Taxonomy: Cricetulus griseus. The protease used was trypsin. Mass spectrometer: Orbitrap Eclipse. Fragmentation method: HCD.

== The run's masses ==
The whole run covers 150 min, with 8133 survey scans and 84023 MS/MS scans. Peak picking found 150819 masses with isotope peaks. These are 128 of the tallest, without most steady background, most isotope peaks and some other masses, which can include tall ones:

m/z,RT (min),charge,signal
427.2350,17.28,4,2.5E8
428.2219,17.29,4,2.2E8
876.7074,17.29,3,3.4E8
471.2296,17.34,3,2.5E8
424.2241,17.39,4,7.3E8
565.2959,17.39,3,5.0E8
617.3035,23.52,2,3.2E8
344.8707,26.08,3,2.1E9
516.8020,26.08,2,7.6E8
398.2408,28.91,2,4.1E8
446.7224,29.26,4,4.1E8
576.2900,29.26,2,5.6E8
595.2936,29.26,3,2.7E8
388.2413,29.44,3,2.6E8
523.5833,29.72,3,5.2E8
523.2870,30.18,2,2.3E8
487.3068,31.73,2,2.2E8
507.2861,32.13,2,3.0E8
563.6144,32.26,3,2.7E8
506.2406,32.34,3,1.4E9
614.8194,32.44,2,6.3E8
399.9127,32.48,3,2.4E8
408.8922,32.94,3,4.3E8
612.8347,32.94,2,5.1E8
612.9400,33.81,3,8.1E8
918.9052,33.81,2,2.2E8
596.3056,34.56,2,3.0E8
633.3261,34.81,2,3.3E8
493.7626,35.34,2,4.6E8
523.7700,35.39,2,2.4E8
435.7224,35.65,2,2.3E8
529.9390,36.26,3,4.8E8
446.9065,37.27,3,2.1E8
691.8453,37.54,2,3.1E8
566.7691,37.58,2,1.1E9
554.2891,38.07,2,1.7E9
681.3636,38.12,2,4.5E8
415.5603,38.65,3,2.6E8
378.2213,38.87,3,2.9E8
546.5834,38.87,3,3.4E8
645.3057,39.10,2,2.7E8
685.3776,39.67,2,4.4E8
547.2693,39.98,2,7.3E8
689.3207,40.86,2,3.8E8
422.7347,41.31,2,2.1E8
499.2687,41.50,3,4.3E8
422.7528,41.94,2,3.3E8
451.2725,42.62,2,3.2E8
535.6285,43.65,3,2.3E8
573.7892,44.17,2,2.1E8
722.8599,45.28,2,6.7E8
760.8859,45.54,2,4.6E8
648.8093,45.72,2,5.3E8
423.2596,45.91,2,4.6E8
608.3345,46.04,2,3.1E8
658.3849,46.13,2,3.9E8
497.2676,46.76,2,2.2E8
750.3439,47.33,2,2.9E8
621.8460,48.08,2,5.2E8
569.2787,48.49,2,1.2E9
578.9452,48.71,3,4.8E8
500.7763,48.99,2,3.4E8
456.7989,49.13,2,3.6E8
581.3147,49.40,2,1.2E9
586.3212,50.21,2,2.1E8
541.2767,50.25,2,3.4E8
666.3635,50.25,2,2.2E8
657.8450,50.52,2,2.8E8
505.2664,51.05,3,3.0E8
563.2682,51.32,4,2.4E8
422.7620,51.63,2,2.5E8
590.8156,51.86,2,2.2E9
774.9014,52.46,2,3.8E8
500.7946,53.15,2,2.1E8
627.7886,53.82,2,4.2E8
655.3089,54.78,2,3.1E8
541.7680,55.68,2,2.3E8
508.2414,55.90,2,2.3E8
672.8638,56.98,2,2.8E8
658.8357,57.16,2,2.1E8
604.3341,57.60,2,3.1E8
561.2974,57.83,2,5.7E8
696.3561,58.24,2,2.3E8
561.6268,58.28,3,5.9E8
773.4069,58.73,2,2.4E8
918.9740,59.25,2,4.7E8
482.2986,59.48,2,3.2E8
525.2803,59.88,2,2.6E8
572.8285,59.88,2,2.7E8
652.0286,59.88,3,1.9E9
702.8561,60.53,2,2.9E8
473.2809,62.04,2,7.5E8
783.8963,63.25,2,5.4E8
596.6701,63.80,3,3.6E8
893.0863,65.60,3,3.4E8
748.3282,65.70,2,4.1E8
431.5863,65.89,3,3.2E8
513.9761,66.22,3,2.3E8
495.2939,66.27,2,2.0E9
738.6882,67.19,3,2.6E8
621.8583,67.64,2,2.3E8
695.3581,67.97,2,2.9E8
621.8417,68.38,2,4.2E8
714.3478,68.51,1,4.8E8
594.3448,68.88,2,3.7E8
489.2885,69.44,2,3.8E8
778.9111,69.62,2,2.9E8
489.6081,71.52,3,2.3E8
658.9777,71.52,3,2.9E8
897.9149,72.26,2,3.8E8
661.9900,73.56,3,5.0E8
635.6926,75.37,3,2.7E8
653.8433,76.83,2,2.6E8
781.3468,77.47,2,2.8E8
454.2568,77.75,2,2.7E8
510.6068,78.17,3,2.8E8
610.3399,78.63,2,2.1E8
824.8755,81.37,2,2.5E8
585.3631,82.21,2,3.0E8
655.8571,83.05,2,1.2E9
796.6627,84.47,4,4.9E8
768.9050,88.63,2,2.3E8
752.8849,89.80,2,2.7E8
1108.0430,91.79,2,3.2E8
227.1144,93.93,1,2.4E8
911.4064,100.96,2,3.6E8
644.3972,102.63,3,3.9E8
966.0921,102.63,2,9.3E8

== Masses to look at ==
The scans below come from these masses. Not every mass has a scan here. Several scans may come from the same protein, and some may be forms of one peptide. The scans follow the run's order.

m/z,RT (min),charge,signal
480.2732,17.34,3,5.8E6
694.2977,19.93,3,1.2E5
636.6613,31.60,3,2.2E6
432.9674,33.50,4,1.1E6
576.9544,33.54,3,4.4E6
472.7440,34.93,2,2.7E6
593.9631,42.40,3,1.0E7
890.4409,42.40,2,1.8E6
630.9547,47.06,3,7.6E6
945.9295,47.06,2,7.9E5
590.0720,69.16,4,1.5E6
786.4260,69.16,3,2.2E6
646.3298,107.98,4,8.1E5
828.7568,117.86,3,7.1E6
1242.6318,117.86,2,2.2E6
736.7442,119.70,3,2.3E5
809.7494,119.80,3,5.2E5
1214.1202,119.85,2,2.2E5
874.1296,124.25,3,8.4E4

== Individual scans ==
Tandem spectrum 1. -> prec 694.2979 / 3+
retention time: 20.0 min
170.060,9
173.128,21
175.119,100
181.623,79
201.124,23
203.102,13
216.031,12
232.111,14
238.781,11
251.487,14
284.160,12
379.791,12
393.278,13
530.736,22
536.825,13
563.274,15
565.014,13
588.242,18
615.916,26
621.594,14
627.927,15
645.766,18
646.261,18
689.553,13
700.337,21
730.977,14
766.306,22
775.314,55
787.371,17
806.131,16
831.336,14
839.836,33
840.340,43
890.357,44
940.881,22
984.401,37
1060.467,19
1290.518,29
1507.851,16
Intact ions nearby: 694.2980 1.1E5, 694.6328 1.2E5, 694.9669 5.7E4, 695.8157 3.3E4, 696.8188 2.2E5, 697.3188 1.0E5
Best candidate: LSTTEC(cam)VDDSGESHSNNTK, probability 99%
Protein: Peroxidasin (Pxdn, G3HBI1)
Interpreted peaks:
  173.128 a2
  201.124 b2
  203.102 int TT
  284.160 b3-H2O
  530.736 y10(2+)
  563.274 y5
  645.766 y12(2+)
  646.261 y12(2+) isotope
  700.337 y6
  766.306 y14-H2O(2+)
  775.314 y14(2+)
  787.371 y7
  839.836 y15(2+)
  840.340 y15(2+) isotope
  890.357 y16(2+)
  940.881 y17(2+)
  984.401 y18(2+)
  1060.467 y10
  1290.518 y12

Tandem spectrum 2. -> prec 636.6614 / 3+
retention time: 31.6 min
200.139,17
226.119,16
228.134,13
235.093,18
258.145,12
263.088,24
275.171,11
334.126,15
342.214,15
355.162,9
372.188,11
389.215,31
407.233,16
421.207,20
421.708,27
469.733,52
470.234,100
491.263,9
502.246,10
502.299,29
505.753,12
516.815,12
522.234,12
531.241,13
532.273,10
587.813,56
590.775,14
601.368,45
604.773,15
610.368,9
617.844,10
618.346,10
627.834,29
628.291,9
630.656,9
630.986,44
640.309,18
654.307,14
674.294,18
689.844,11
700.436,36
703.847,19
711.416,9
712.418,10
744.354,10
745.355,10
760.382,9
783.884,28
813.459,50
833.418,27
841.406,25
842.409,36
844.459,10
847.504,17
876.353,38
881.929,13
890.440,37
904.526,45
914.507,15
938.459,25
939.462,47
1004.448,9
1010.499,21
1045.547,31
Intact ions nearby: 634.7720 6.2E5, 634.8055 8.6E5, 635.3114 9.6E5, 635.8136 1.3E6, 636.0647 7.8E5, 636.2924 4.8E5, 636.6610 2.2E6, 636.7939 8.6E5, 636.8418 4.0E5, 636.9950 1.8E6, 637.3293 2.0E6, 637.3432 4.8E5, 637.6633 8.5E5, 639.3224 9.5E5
Best candidate: KNVC(cam)GDSDKGFVVINQK, probability 99%
Protein: T-complex protein 1 subunit zeta (Cct6a, G3I2M1)
Interpreted peaks:
  200.139 int IN-CO
  226.119 b2-NH3
  228.134 int IN
  258.145 y2-NH3
  275.171 y2
  342.214 b3
  372.188 y3-NH3
  389.215 y3
  502.246 b4
  502.299 y4
  516.815 y9(2+)
  522.234 b10-H2O(2+)
  531.241 b10(2+)
  601.368 y5
  604.773 b11(2+)
  617.844 y11(2+)
  618.346 y11(2+) isotope
  630.656 prec-H2O(3+)
  630.986 prec-NH3(3+)
  654.307 b12(2+)
  674.294 b6
  700.436 y6
  703.847 b13(2+)
  760.382 b14(2+)
  783.884 y14(2+)
  833.418 y15(2+)
  847.504 y7
  876.353 b8
  881.929 y16-NH3(2+)
  890.440 y16(2+)
  904.526 y8
  1004.448 b9

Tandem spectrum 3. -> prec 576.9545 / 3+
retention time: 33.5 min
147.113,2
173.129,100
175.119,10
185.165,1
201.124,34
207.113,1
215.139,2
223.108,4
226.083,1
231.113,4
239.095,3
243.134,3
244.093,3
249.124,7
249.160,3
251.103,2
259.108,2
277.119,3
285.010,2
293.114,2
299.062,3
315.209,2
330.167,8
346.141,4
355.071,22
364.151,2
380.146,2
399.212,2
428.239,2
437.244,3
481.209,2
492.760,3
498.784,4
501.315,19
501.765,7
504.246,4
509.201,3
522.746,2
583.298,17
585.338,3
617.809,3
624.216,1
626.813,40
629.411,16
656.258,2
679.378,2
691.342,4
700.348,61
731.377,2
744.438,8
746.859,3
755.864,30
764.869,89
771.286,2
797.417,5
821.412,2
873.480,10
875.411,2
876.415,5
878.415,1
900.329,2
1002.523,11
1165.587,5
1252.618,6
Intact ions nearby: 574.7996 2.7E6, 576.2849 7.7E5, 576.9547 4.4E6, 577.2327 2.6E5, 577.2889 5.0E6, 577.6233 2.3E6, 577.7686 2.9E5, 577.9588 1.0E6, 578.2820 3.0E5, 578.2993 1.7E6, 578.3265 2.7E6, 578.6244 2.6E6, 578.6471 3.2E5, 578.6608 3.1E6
Best candidate: SLEFSYEEDKPTKR, probability 99%
Protein: Peroxidasin (Pxdn, G3HBI1)
Interpreted peaks:
  173.129 a2
  175.119 y1
  201.124 b2
  215.139 int LE-CO
  223.108 int SY-CO
  243.134 int LE
  249.124 int EF-CO
  251.103 int SY
  259.108 int EF-H2O
  277.119 int EF
  293.114 int YE
  315.209 y5(2+)
  330.167 b3
  346.141 int EFS-H2O
  364.151 int EFS
  380.146 int SYE
  428.239 y7-H2O(2+)
  437.244 y7(2+)
  492.760 y8-H2O(2+)
  501.315 y4
  501.765 y8(2+)
  583.298 y9(2+)
  617.809 y10-H2O(2+)
  626.813 y10(2+)
  629.411 y5
  691.342 y11-H2O(2+)
  700.348 y11(2+)
  744.438 y6
  755.864 y12-H2O(2+)
  764.869 y12(2+)
  821.412 y13(2+)
  873.480 y7
  1002.523 y8
  1165.587 y9
  1252.618 y10

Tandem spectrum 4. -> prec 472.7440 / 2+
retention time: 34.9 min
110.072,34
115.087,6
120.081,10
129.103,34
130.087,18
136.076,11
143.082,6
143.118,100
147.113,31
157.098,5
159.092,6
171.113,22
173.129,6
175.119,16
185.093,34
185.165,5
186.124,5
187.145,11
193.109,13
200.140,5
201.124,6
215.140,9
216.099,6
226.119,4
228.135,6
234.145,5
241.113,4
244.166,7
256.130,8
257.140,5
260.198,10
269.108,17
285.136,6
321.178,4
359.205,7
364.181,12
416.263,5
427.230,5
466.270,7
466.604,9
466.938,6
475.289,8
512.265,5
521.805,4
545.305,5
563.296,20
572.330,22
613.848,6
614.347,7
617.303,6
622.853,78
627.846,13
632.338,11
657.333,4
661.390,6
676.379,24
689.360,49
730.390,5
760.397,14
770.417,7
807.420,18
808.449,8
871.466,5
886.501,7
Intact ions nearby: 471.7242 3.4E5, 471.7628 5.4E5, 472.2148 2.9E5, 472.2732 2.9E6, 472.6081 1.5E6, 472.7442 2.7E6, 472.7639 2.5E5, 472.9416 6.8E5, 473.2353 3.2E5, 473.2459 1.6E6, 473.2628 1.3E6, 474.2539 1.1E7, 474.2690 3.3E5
Best candidate: (ac)-AAAGSEQLR, probability 99%
Protein: Pyrroline-5-carboxylate reductase 3 (H671_2g6372, A0A061IHT0)
Interpreted peaks:
  157.098 a2
  175.119 y1
  185.093 b2
  228.135 a3
  256.130 b3
  416.263 y3
  545.305 y4
  632.338 y5
  689.360 y6
  760.397 y7

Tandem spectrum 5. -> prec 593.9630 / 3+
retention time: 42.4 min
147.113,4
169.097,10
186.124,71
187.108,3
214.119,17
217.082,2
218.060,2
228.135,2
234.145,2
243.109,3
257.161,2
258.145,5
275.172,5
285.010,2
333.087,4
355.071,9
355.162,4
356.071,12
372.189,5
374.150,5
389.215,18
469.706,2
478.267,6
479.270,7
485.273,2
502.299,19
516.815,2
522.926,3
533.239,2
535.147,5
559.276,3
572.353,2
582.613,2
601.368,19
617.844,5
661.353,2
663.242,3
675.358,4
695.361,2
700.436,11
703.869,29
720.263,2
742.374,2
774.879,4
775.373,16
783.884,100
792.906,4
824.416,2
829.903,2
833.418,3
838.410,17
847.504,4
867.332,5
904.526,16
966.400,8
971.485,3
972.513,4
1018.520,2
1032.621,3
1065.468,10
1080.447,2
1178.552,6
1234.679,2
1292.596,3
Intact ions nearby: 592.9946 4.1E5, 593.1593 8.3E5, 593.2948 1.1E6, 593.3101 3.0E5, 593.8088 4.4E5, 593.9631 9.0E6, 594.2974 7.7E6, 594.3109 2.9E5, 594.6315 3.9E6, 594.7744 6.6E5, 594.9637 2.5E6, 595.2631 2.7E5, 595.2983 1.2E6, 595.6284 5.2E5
Compared with scan 2, the neutral mass is about 128.10 Da lighter. Shared peaks include that scan's y5, y6, y7, y8, y9(2+), y11(2+), y14(2+) and y15(2+). Moved by the same mass: that scan's b3 to 214.119 (b2 here), b4 to 374.150 (b3 here).
Best candidate: NVC(cam)GDSDKGFVVINQK, probability 99%
Protein: T-complex protein 1 subunit zeta (Cct6a, G3I2M1)
Interpreted peaks:
  147.113 y1
  186.124 a2
  214.119 b2
  218.060 int C(cam)G
  228.135 int IN
  243.109 int NQ
  257.161 y2-H2O
  258.145 y2-NH3
  275.172 y2
  333.087 int C(cam)GD
  372.189 y3-NH3
  374.150 b3
  389.215 y3
  485.273 y4-NH3
  502.299 y4
  516.815 y9(2+)
  522.926 y14(3+)
  601.368 y5
  617.844 y11(2+)
  675.358 y12(2+)
  695.361 y13-NH3(2+)
  700.436 y6
  703.869 y13(2+)
  774.879 y14-H2O(2+)
  775.373 y14-NH3(2+)
  783.884 y14(2+)
  824.416 y15-H2O(2+)
  833.418 y15(2+)
  847.504 y7
  904.526 y8
  1032.621 y9
  1080.447 b10
  1234.679 y11

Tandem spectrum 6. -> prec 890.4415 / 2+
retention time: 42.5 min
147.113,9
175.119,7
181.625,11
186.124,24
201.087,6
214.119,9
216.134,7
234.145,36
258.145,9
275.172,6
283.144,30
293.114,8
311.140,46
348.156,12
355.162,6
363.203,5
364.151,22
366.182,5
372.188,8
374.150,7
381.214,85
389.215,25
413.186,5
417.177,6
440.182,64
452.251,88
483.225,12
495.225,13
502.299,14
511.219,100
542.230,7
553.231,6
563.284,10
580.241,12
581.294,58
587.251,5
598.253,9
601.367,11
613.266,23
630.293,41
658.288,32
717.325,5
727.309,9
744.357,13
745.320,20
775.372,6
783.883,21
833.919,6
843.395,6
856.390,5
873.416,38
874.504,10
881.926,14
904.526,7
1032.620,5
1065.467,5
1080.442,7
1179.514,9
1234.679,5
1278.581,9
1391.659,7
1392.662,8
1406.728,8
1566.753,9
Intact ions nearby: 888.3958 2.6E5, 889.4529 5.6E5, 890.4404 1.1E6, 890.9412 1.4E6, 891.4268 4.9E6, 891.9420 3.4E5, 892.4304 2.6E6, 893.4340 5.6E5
Same neutral mass as scan 5, in a different charge state and at about the same time. The peaks in common include scan 5's y2, y3, y4, y5, y8, y9, y11 and y14(2+).
Best candidate: NVC(cam)GDSDKGFVVINQK, probability 99%
Protein: T-complex protein 1 subunit zeta (Cct6a, G3I2M1)
Interpreted peaks:
  147.113 y1
  186.124 a2
  214.119 b2
  258.145 y2-NH3
  275.172 y2
  372.188 y3-NH3
  374.150 b3
  389.215 y3
  502.299 y4
  601.367 y5
  744.357 b14-H2O(2+)
  775.372 y14-NH3(2+)
  783.883 y14(2+)
  881.926 prec-NH3(2+)
  904.526 y8
  1032.620 y9
  1080.442 b10
  1179.514 b11
  1234.679 y11
  1278.581 b12
  1391.659 b13
  1392.662 b13 isotope
  1406.728 y13
  1566.753 y14

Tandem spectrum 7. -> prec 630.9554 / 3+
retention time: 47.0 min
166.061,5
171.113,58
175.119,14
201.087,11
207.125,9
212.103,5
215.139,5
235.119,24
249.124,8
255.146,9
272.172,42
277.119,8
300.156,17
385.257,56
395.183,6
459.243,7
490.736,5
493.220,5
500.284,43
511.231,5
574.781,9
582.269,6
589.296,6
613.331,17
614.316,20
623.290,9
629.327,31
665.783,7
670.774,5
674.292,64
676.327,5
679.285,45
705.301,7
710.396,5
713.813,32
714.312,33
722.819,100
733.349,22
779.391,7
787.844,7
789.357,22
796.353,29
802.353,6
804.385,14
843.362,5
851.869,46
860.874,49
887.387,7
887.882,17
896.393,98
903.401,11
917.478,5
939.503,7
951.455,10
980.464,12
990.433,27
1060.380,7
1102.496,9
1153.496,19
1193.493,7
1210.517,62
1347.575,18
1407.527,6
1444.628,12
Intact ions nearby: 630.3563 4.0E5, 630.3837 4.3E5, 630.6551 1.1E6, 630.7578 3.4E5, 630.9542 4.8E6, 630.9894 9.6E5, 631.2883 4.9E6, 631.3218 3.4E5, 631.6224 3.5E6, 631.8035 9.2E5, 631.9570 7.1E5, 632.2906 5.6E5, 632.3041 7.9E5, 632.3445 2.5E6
Best candidate: VAEFPHGYSNC(cam)EDIPR, probability 99%
Protein: Peroxidasin (Pxdn, G3HBI1)
Interpreted peaks:
  171.113 b2
  175.119 y1
  201.087 int AE
  207.125 int PH-CO
  235.119 int PH
  249.124 int EF-CO
  255.146 y2-NH3
  272.172 y2
  277.119 int EF
  300.156 b3
  385.257 y3
  395.183 y6(2+)
  500.284 y4
  511.231 int EFPH
  629.327 y5
  665.783 y11-NH3(2+)
  674.292 y11(2+)
  713.813 y12-H2O(2+)
  714.312 y12-NH3(2+)
  722.819 y12(2+)
  787.844 y13-NH3(2+)
  789.357 y6
  796.353 y13(2+)
  851.869 y14-H2O(2+)
  860.874 y14(2+)
  887.387 y15-H2O(2+)
  887.882 y15-NH3(2+)
  896.393 y15(2+)
  903.401 y7
  990.433 y8
  1102.496 b10
  1153.496 y9
  1193.493 y10-NH3
  1210.517 y10
  1347.575 y11
  1444.628 y12

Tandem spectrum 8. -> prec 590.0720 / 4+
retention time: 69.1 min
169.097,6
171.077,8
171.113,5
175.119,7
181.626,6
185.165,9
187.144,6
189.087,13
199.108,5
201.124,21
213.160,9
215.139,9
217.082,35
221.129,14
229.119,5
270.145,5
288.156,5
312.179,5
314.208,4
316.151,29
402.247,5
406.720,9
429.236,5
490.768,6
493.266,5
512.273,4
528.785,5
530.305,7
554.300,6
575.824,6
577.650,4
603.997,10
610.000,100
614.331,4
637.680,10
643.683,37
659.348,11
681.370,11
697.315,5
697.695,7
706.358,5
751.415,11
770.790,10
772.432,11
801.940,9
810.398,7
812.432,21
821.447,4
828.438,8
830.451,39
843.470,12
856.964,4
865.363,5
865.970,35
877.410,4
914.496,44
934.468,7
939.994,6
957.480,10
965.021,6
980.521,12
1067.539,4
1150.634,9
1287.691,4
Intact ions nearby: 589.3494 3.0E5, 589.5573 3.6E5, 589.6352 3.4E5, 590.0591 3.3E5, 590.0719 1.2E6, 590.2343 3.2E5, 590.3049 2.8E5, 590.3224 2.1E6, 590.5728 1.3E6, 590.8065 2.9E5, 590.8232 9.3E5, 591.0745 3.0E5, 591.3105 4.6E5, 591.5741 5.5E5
Best candidate: TDVLTPAGTTIHGLHALEQGGLR, probability 99%
Protein: Pyrroline-5-carboxylate reductase 3 (H671_2g6372, A0A061IHT0)
Interpreted peaks:
  169.097 int PA
  171.113 int GL
  175.119 y1
  185.165 int VL-CO
  187.144 int LT-CO
  189.087 a2
  199.108 int TP
  213.160 int VL
  215.139 int LT
  217.082 b2
  270.145 int TPA
  288.156 a3
  314.208 int VLT
  316.151 b3
  402.247 y4
  429.236 b4
  490.768 y9(2+)
  512.273 b5-H2O
  530.305 y5
  575.824 y11(2+)
  577.650 y17(3+)
  643.683 y19(3+)
  659.348 y6
  751.415 y14(2+)
  772.432 y7
  801.940 y15(2+)
  821.447 y16-H2O(2+)
  830.451 y16(2+)
  843.470 y8
  856.964 y17-H2O(2+)
  865.970 y17(2+)
  965.021 y19(2+)
  980.521 y9
  1150.634 y11
  1287.691 y12
Likely also present: DIRPGAAFEPTYIYR/3 at m/z 590.31, with b2 229.119, y4 614.331, b7 681.370, y6 812.432, b8 828.438, b9 957.480

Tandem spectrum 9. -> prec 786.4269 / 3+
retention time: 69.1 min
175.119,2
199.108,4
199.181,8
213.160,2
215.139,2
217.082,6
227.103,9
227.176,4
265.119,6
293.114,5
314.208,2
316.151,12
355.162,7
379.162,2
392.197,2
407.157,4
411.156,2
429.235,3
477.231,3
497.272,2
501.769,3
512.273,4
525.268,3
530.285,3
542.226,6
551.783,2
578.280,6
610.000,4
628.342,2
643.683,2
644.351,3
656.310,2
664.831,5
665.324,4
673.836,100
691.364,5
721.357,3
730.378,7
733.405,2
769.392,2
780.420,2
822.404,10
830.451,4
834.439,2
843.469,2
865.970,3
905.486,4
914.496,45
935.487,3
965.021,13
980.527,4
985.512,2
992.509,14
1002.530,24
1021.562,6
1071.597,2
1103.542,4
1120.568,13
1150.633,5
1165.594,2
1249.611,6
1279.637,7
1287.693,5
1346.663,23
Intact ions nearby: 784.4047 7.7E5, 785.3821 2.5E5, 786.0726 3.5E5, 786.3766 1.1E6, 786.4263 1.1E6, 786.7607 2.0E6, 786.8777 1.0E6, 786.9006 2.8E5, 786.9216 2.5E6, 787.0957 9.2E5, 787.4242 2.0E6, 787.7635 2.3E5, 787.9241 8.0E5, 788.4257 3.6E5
Same neutral mass as scan 8, at another charge and at about the same time. Shared peaks include that scan's y1, y8, y9, y11, y12, y16(2+), y17(2+) and y19(2+).
Best candidate: TDVLTPAGTTIHGLHALEQGGLR, probability 98%
Protein: Pyrroline-5-carboxylate reductase 3 (H671_2g6372, A0A061IHT0)
Interpreted peaks:
  175.119 y1
  217.082 b2
  314.208 int VLT
  316.151 b3
  429.235 b4
  512.273 b5-H2O
  530.285 b5
  644.351 y12(2+)
  780.420 prec-H2O(3+)
  830.451 y16(2+)
  843.469 y8
  865.970 y17(2+)
  905.486 b18-H2O(2+)
  965.021 y19(2+)
  980.527 y9
  1021.562 y20(2+)
  1150.633 y11
  1287.693 y12
Likely also present: ILPEQGLMLTGSADK/2 at m/z 786.92, with b2 227.176, y5 477.231, y6 578.280, y7 691.364, y8 822.404, y9 935.487, y10 992.509, y11 1120.568, y12 1249.611, y13 1346.663

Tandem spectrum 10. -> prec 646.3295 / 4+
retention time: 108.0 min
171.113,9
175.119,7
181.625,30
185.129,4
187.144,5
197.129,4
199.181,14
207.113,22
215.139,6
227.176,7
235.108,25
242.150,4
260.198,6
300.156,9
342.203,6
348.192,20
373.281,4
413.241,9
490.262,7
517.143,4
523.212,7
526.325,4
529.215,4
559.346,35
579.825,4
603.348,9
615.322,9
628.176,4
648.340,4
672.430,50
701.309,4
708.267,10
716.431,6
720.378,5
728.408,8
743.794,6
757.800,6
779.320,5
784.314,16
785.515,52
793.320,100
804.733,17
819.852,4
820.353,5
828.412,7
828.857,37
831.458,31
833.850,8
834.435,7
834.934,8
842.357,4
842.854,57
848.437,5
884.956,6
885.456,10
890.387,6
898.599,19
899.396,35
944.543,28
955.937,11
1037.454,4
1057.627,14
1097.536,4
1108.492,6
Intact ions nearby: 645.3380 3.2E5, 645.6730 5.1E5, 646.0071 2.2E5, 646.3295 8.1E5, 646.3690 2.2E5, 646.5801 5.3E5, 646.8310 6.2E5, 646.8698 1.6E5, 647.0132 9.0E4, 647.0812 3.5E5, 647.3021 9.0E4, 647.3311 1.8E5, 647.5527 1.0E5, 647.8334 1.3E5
Best candidate: VATAQDDITGDGTTSNVLIIGELLK with a calcium ion in place of two protons (+37.947 Da) (unlocalised), probability 40%; else another sequence or form, probability 60%
Protein: T-complex protein 1 subunit zeta (Cct6a, G3I2M1), if the peptide is right
Interpreted peaks:
  171.113 b2
  187.144 y3(2+)
  260.198 y2
  300.156 int IGE
  373.281 y3
  413.241 int IIGE
  559.346 y5
  672.430 y6
  701.309 b7
  785.515 y7
  834.435 y16(2+)
  834.934 y16(2+) isotope
  884.956 y17(2+)
  885.456 y17(2+) isotope
  898.599 y8

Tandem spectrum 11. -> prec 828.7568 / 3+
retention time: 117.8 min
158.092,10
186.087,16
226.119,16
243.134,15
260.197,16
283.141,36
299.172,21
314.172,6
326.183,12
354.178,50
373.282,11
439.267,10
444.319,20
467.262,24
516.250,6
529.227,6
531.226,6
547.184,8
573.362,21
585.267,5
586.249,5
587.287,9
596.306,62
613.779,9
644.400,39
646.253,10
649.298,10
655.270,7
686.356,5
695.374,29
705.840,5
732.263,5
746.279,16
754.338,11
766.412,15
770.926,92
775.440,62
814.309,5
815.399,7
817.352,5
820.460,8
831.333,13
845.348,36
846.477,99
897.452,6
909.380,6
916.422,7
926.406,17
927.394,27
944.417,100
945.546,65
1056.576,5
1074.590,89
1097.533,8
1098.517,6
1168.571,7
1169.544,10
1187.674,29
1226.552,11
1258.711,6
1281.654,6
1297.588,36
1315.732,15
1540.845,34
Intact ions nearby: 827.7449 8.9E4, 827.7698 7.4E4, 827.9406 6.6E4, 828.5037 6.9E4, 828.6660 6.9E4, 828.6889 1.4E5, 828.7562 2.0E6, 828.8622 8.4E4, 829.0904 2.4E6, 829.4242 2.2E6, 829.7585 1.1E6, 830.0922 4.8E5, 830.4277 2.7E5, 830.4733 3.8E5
Best candidate: NAIDDGC(cam)VVPGAGAIEVAMAEALIK, probability 99%
Protein: T-complex protein 1 subunit zeta (Cct6a, G3I2M1)
Interpreted peaks:
  158.092 a2
  186.087 b2
  226.119 int PGA
  243.134 int IE
  260.197 y2
  283.141 int PGAG
  299.172 b3
  314.172 int AIE
  354.178 int PGAGA
  373.282 y3
  444.319 y4
  467.262 int PGAGAI
  529.227 b5
  573.362 y5
  586.249 b6
  644.400 y6
  746.279 b7
  770.926 y16(2+)
  775.440 y7
  817.352 a8
  820.460 y17(2+)
  845.348 b8
  846.477 y8
  916.422 a9
  926.406 b9-H2O
  927.394 b9-NH3
  944.417 b9
  945.546 y9
  1056.576 y10-H2O
  1074.590 y10
  1187.674 y11
  1226.552 b13
  1258.711 y12
  1297.588 b14
  1315.732 y13
  1540.845 y16

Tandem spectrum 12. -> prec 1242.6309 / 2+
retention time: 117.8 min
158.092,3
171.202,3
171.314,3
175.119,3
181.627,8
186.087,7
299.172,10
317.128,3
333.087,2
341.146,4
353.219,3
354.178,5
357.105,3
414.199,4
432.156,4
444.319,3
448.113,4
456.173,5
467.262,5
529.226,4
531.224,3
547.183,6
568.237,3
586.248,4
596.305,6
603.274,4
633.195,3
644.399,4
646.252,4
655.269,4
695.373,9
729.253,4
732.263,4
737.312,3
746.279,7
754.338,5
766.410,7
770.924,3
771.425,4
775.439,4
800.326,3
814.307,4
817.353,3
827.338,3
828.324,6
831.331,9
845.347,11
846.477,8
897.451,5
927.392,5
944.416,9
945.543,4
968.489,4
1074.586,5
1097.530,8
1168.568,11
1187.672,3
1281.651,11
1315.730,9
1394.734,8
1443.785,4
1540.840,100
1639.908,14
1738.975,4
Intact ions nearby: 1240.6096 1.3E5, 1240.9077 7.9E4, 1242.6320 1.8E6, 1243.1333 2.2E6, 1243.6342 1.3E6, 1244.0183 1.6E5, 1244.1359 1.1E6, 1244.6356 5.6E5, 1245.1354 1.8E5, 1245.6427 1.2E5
The same neutral mass as scan 11, in a different charge state and at about the same time. Shared peaks include scan 11's y7, y8, y9, y10, y11, y13, y16 and y16(2+).
Best candidate: NAIDDGC(cam)VVPGAGAIEVAMAEALIK, probability 99%
Protein: T-complex protein 1 subunit zeta (Cct6a, G3I2M1)
Interpreted peaks:
  158.092 a2
  186.087 b2
  299.172 b3
  317.128 int GC(cam)V
  333.087 int DGC(cam)
  353.219 int VVPG
  354.178 int PGAGA
  414.199 b4
  432.156 int DGC(cam)V
  444.319 y4
  448.113 int DDGC(cam)
  467.262 int PGAGAI
  529.226 b5
  568.237 b6-H2O
  586.248 b6
  644.399 y6
  729.253 b7-NH3
  746.279 b7
  770.924 y16(2+)
  771.425 y16(2+) isotope
  775.439 y7
  817.353 a8
  827.338 b8-H2O
  828.324 b8-NH3
  845.347 b8
  846.477 y8
  927.392 b9-NH3
  944.416 b9
  945.543 y9
  1074.586 y10
  1187.672 y11
  1315.730 y13
  1443.785 y15
  1540.840 y16
  1639.908 y17
  1738.975 y18

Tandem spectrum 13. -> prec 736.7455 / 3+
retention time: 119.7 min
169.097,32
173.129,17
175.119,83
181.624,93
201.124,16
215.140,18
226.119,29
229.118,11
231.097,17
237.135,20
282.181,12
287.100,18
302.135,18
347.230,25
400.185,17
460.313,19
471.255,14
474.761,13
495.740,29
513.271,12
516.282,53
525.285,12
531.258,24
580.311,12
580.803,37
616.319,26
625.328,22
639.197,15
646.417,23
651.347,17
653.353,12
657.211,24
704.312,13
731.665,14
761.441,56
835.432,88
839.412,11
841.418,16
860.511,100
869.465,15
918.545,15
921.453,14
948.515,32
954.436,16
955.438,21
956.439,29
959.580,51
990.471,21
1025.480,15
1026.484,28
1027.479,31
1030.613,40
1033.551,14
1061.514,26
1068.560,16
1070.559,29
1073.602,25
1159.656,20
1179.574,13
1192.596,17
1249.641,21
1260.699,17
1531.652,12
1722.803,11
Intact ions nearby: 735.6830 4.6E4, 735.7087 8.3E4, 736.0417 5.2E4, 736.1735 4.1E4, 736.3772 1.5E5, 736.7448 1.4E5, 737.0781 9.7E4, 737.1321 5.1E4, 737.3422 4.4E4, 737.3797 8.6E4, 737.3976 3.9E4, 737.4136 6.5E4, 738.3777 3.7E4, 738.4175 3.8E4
Best candidate: VHAELADVLTEAVVDSVLSIK, probability 99%
Protein: T-complex protein 1 subunit zeta (Cct6a, G3I2M1)
Interpreted peaks:
  173.129 int LS-CO
  201.124 int LS
  215.140 int LT
  231.097 int TE
  237.135 b2
  302.135 int TEA
  347.230 y3
  460.313 y4
  474.761 b9(2+)
  516.282 b10-H2O(2+)
  525.285 b10(2+)
  580.803 b11-H2O(2+)
  616.319 b12-H2O(2+)
  625.328 b12(2+)
  646.417 y6
  761.441 y7
  835.432 b8
  860.511 y8
  948.515 b9
  959.580 y9
  1030.613 y10
  1159.656 y11
  1249.641 b12
  1260.699 y12
Likely also present: LPQLVDMAAQIADGMAYIER/3 at m/z 735.71, with y1 175.119, y4 580.311, y5 651.347, y7 839.412, y8 954.436

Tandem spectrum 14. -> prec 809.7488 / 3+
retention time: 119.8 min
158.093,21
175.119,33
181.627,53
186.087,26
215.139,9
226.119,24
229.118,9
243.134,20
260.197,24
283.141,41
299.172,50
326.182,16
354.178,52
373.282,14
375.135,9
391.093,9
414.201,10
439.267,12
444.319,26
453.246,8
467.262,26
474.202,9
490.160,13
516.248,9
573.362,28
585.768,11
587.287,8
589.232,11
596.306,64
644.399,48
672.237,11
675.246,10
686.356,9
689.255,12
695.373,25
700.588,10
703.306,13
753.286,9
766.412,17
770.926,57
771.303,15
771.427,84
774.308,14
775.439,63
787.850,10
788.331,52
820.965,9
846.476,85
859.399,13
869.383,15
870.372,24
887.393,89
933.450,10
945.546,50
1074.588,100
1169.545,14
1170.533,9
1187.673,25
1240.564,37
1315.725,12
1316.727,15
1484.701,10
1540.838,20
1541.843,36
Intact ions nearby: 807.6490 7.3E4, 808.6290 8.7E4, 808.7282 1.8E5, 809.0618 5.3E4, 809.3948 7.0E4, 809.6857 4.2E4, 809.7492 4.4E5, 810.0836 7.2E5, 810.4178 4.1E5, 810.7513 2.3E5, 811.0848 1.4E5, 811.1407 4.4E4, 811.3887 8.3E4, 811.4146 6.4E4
Compared with scan 12, this peptide measures about 57.02 Da lighter. The peaks in common include that scan's y7, y8, y9, y10, y11, y13, y16 and y16(2+). Shifted by that mass: scan 12's b7 to 689.255, b8 to 788.331, b9 to 887.393.
Best candidate: NAIDDGCVVPGAGAIEVAMAEALIK, probability 99%
Protein: T-complex protein 1 subunit zeta (Cct6a, G3I2M1)
Interpreted peaks:
  158.093 a2
  186.087 b2
  215.139 int IE-CO
  226.119 int PGA
  229.118 int ID
  243.134 int IE
  260.197 y2
  283.141 int PGAG
  299.172 b3
  354.178 int PGAGA
  373.282 y3
  375.135 int DGCV
  391.093 int DDGC
  414.201 b4
  444.319 y4
  467.262 int PGAGAI
  573.362 y5
  644.399 y6
  672.237 b7-NH3
  689.255 b7
  770.926 y16(2+)
  771.303 b8-NH3
  771.427 y16(2+) isotope
  775.439 y7
  788.331 b8
  846.476 y8
  859.399 a9
  869.383 b9-H2O
  870.372 b9-NH3
  887.393 b9
  945.546 y9
  1074.588 y10
  1187.673 y11
  1240.564 b14
  1315.725 y13
  1316.727 y13 isotope
  1540.838 y16
  1541.843 y16 isotope

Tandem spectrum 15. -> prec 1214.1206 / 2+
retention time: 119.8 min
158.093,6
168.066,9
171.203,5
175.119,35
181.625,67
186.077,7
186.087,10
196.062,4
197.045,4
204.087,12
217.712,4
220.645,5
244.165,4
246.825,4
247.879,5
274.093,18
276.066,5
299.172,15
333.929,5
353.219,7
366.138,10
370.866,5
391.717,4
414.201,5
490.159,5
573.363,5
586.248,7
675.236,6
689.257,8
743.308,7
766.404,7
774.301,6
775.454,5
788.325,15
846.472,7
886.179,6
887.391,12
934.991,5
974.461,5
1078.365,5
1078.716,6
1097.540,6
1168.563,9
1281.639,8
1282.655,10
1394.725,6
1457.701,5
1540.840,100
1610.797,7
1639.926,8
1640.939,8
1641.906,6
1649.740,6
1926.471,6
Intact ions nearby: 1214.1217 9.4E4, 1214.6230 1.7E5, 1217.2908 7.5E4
The same neutral mass as scan 14, in a different charge state and at about the same time. The peaks in common include that scan's b3, b4, b7, b8, b9, y5, y8 and y16.
Best candidate: NAIDDGCVVPGAGAIEVAMAEALIK, probability 90%
Protein: T-complex protein 1 subunit zeta (Cct6a, G3I2M1)
Interpreted peaks:
  158.093 a2
  186.087 b2
  276.066 int DGC
  299.172 b3
  353.219 int VVPG
  414.201 b4
  573.363 y5
  586.248 b6
  689.257 b7
  788.325 b8
  846.472 y8
  887.391 b9
  1540.840 y16
  1639.926 y17
  1640.939 y17 isotope

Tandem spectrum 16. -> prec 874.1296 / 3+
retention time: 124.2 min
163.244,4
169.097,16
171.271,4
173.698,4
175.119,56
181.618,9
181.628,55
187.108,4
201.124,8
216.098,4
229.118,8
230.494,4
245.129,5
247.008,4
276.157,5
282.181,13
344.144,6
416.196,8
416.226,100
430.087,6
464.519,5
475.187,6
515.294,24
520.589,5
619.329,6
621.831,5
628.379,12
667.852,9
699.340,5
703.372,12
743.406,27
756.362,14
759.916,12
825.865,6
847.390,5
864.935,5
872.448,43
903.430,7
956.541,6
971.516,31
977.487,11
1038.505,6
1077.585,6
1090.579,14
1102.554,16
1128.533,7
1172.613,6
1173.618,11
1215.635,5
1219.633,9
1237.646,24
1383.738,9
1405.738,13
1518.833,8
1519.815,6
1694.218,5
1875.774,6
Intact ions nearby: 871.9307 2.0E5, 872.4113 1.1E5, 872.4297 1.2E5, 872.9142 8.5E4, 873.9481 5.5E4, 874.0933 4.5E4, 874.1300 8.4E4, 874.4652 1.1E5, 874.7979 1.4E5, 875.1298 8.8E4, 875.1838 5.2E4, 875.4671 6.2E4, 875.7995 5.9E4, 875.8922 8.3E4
Best candidate: LYGSTLNIDLFPALMVEDLVPGSR, probability 99%
Protein: Peroxidasin (Pxdn, G3HBI1)
Interpreted peaks:
  169.097 int PA
  175.119 y1
  201.124 int ID-CO
  229.118 int ID
  245.129 int FP
  282.181 int PAL
  344.144 int VED
  416.226 y4
  475.187 int MVED
  515.294 y5
  628.379 y6
  743.406 y7
  872.448 y8
  971.516 y9
  977.487 b9
  1090.579 b10
  1102.554 y10
  1172.613 y22(2+)
  1215.635 y11
  1219.633 b11-H2O
  1237.646 b11
  1383.738 y13
  1405.738 b13
  1518.833 b14

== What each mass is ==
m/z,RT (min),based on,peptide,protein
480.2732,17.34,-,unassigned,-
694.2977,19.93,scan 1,LSTTEC(cam)VDDSGESHSNNTK,Pxdn
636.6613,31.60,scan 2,KNVC(cam)GDSDKGFVVINQK,Cct6a
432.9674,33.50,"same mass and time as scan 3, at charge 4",SLEFSYEEDKPTKR,Pxdn
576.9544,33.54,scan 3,SLEFSYEEDKPTKR,Pxdn
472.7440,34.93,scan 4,(ac)-AAAGSEQLR,Pyrroline-5-carboxylate reductase 3 (A0A061IHT0)
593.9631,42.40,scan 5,NVC(cam)GDSDKGFVVINQK,Cct6a
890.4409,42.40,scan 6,NVC(cam)GDSDKGFVVINQK,Cct6a
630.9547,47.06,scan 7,VAEFPHGYSNC(cam)EDIPR,Pxdn
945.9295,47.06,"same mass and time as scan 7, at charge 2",VAEFPHGYSNC(cam)EDIPR,Pxdn
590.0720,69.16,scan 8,TDVLTPAGTTIHGLHALEQGGLR,Pyrroline-5-carboxylate reductase 3 (A0A061IHT0)
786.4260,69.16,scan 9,TDVLTPAGTTIHGLHALEQGGLR,Pyrroline-5-carboxylate reductase 3 (A0A061IHT0)
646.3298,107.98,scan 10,VATAQDDITGDGTTSNVLIIGELLK with a calcium ion in place of two protons (+37.947 Da) (unlocalised) (only a guess),"Cct6a, if the peptide is right"
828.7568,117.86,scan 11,NAIDDGC(cam)VVPGAGAIEVAMAEALIK,Cct6a
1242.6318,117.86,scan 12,NAIDDGC(cam)VVPGAGAIEVAMAEALIK,Cct6a
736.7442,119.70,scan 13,VHAELADVLTEAVVDSVLSIK,Cct6a
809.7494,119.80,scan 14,NAIDDGCVVPGAGAIEVAMAEALIK,Cct6a
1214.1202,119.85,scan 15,NAIDDGCVVPGAGAIEVAMAEALIK,Cct6a
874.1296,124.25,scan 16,LYGSTLNIDLFPALMVEDLVPGSR,Pxdn

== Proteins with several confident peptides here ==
- Scans 1, 3, 7 and 16: 4 peptides of Peroxidasin (Pxdn, G3HBI1). These scans cover residues 1201-1224, 1288-1303, 1334-1347 and 1406-1424 of its 1475 residues.
- Scans 2, 5, 6, 11, 12, 13, 14 and 15: 4 peptides of T-complex protein 1 subunit zeta (Cct6a, G3I2M1). These scans cover residues 160-180, 279-295 and 400-424 of its 531 residues. Scan 10 may belong here too.
- Scans 4, 8 and 9: 2 peptides of Pyrroline-5-carboxylate reductase 3 (H671_2g6372, A0A061IHT0). These scans cover residues 2-10 and 253-275 of its 295 residues.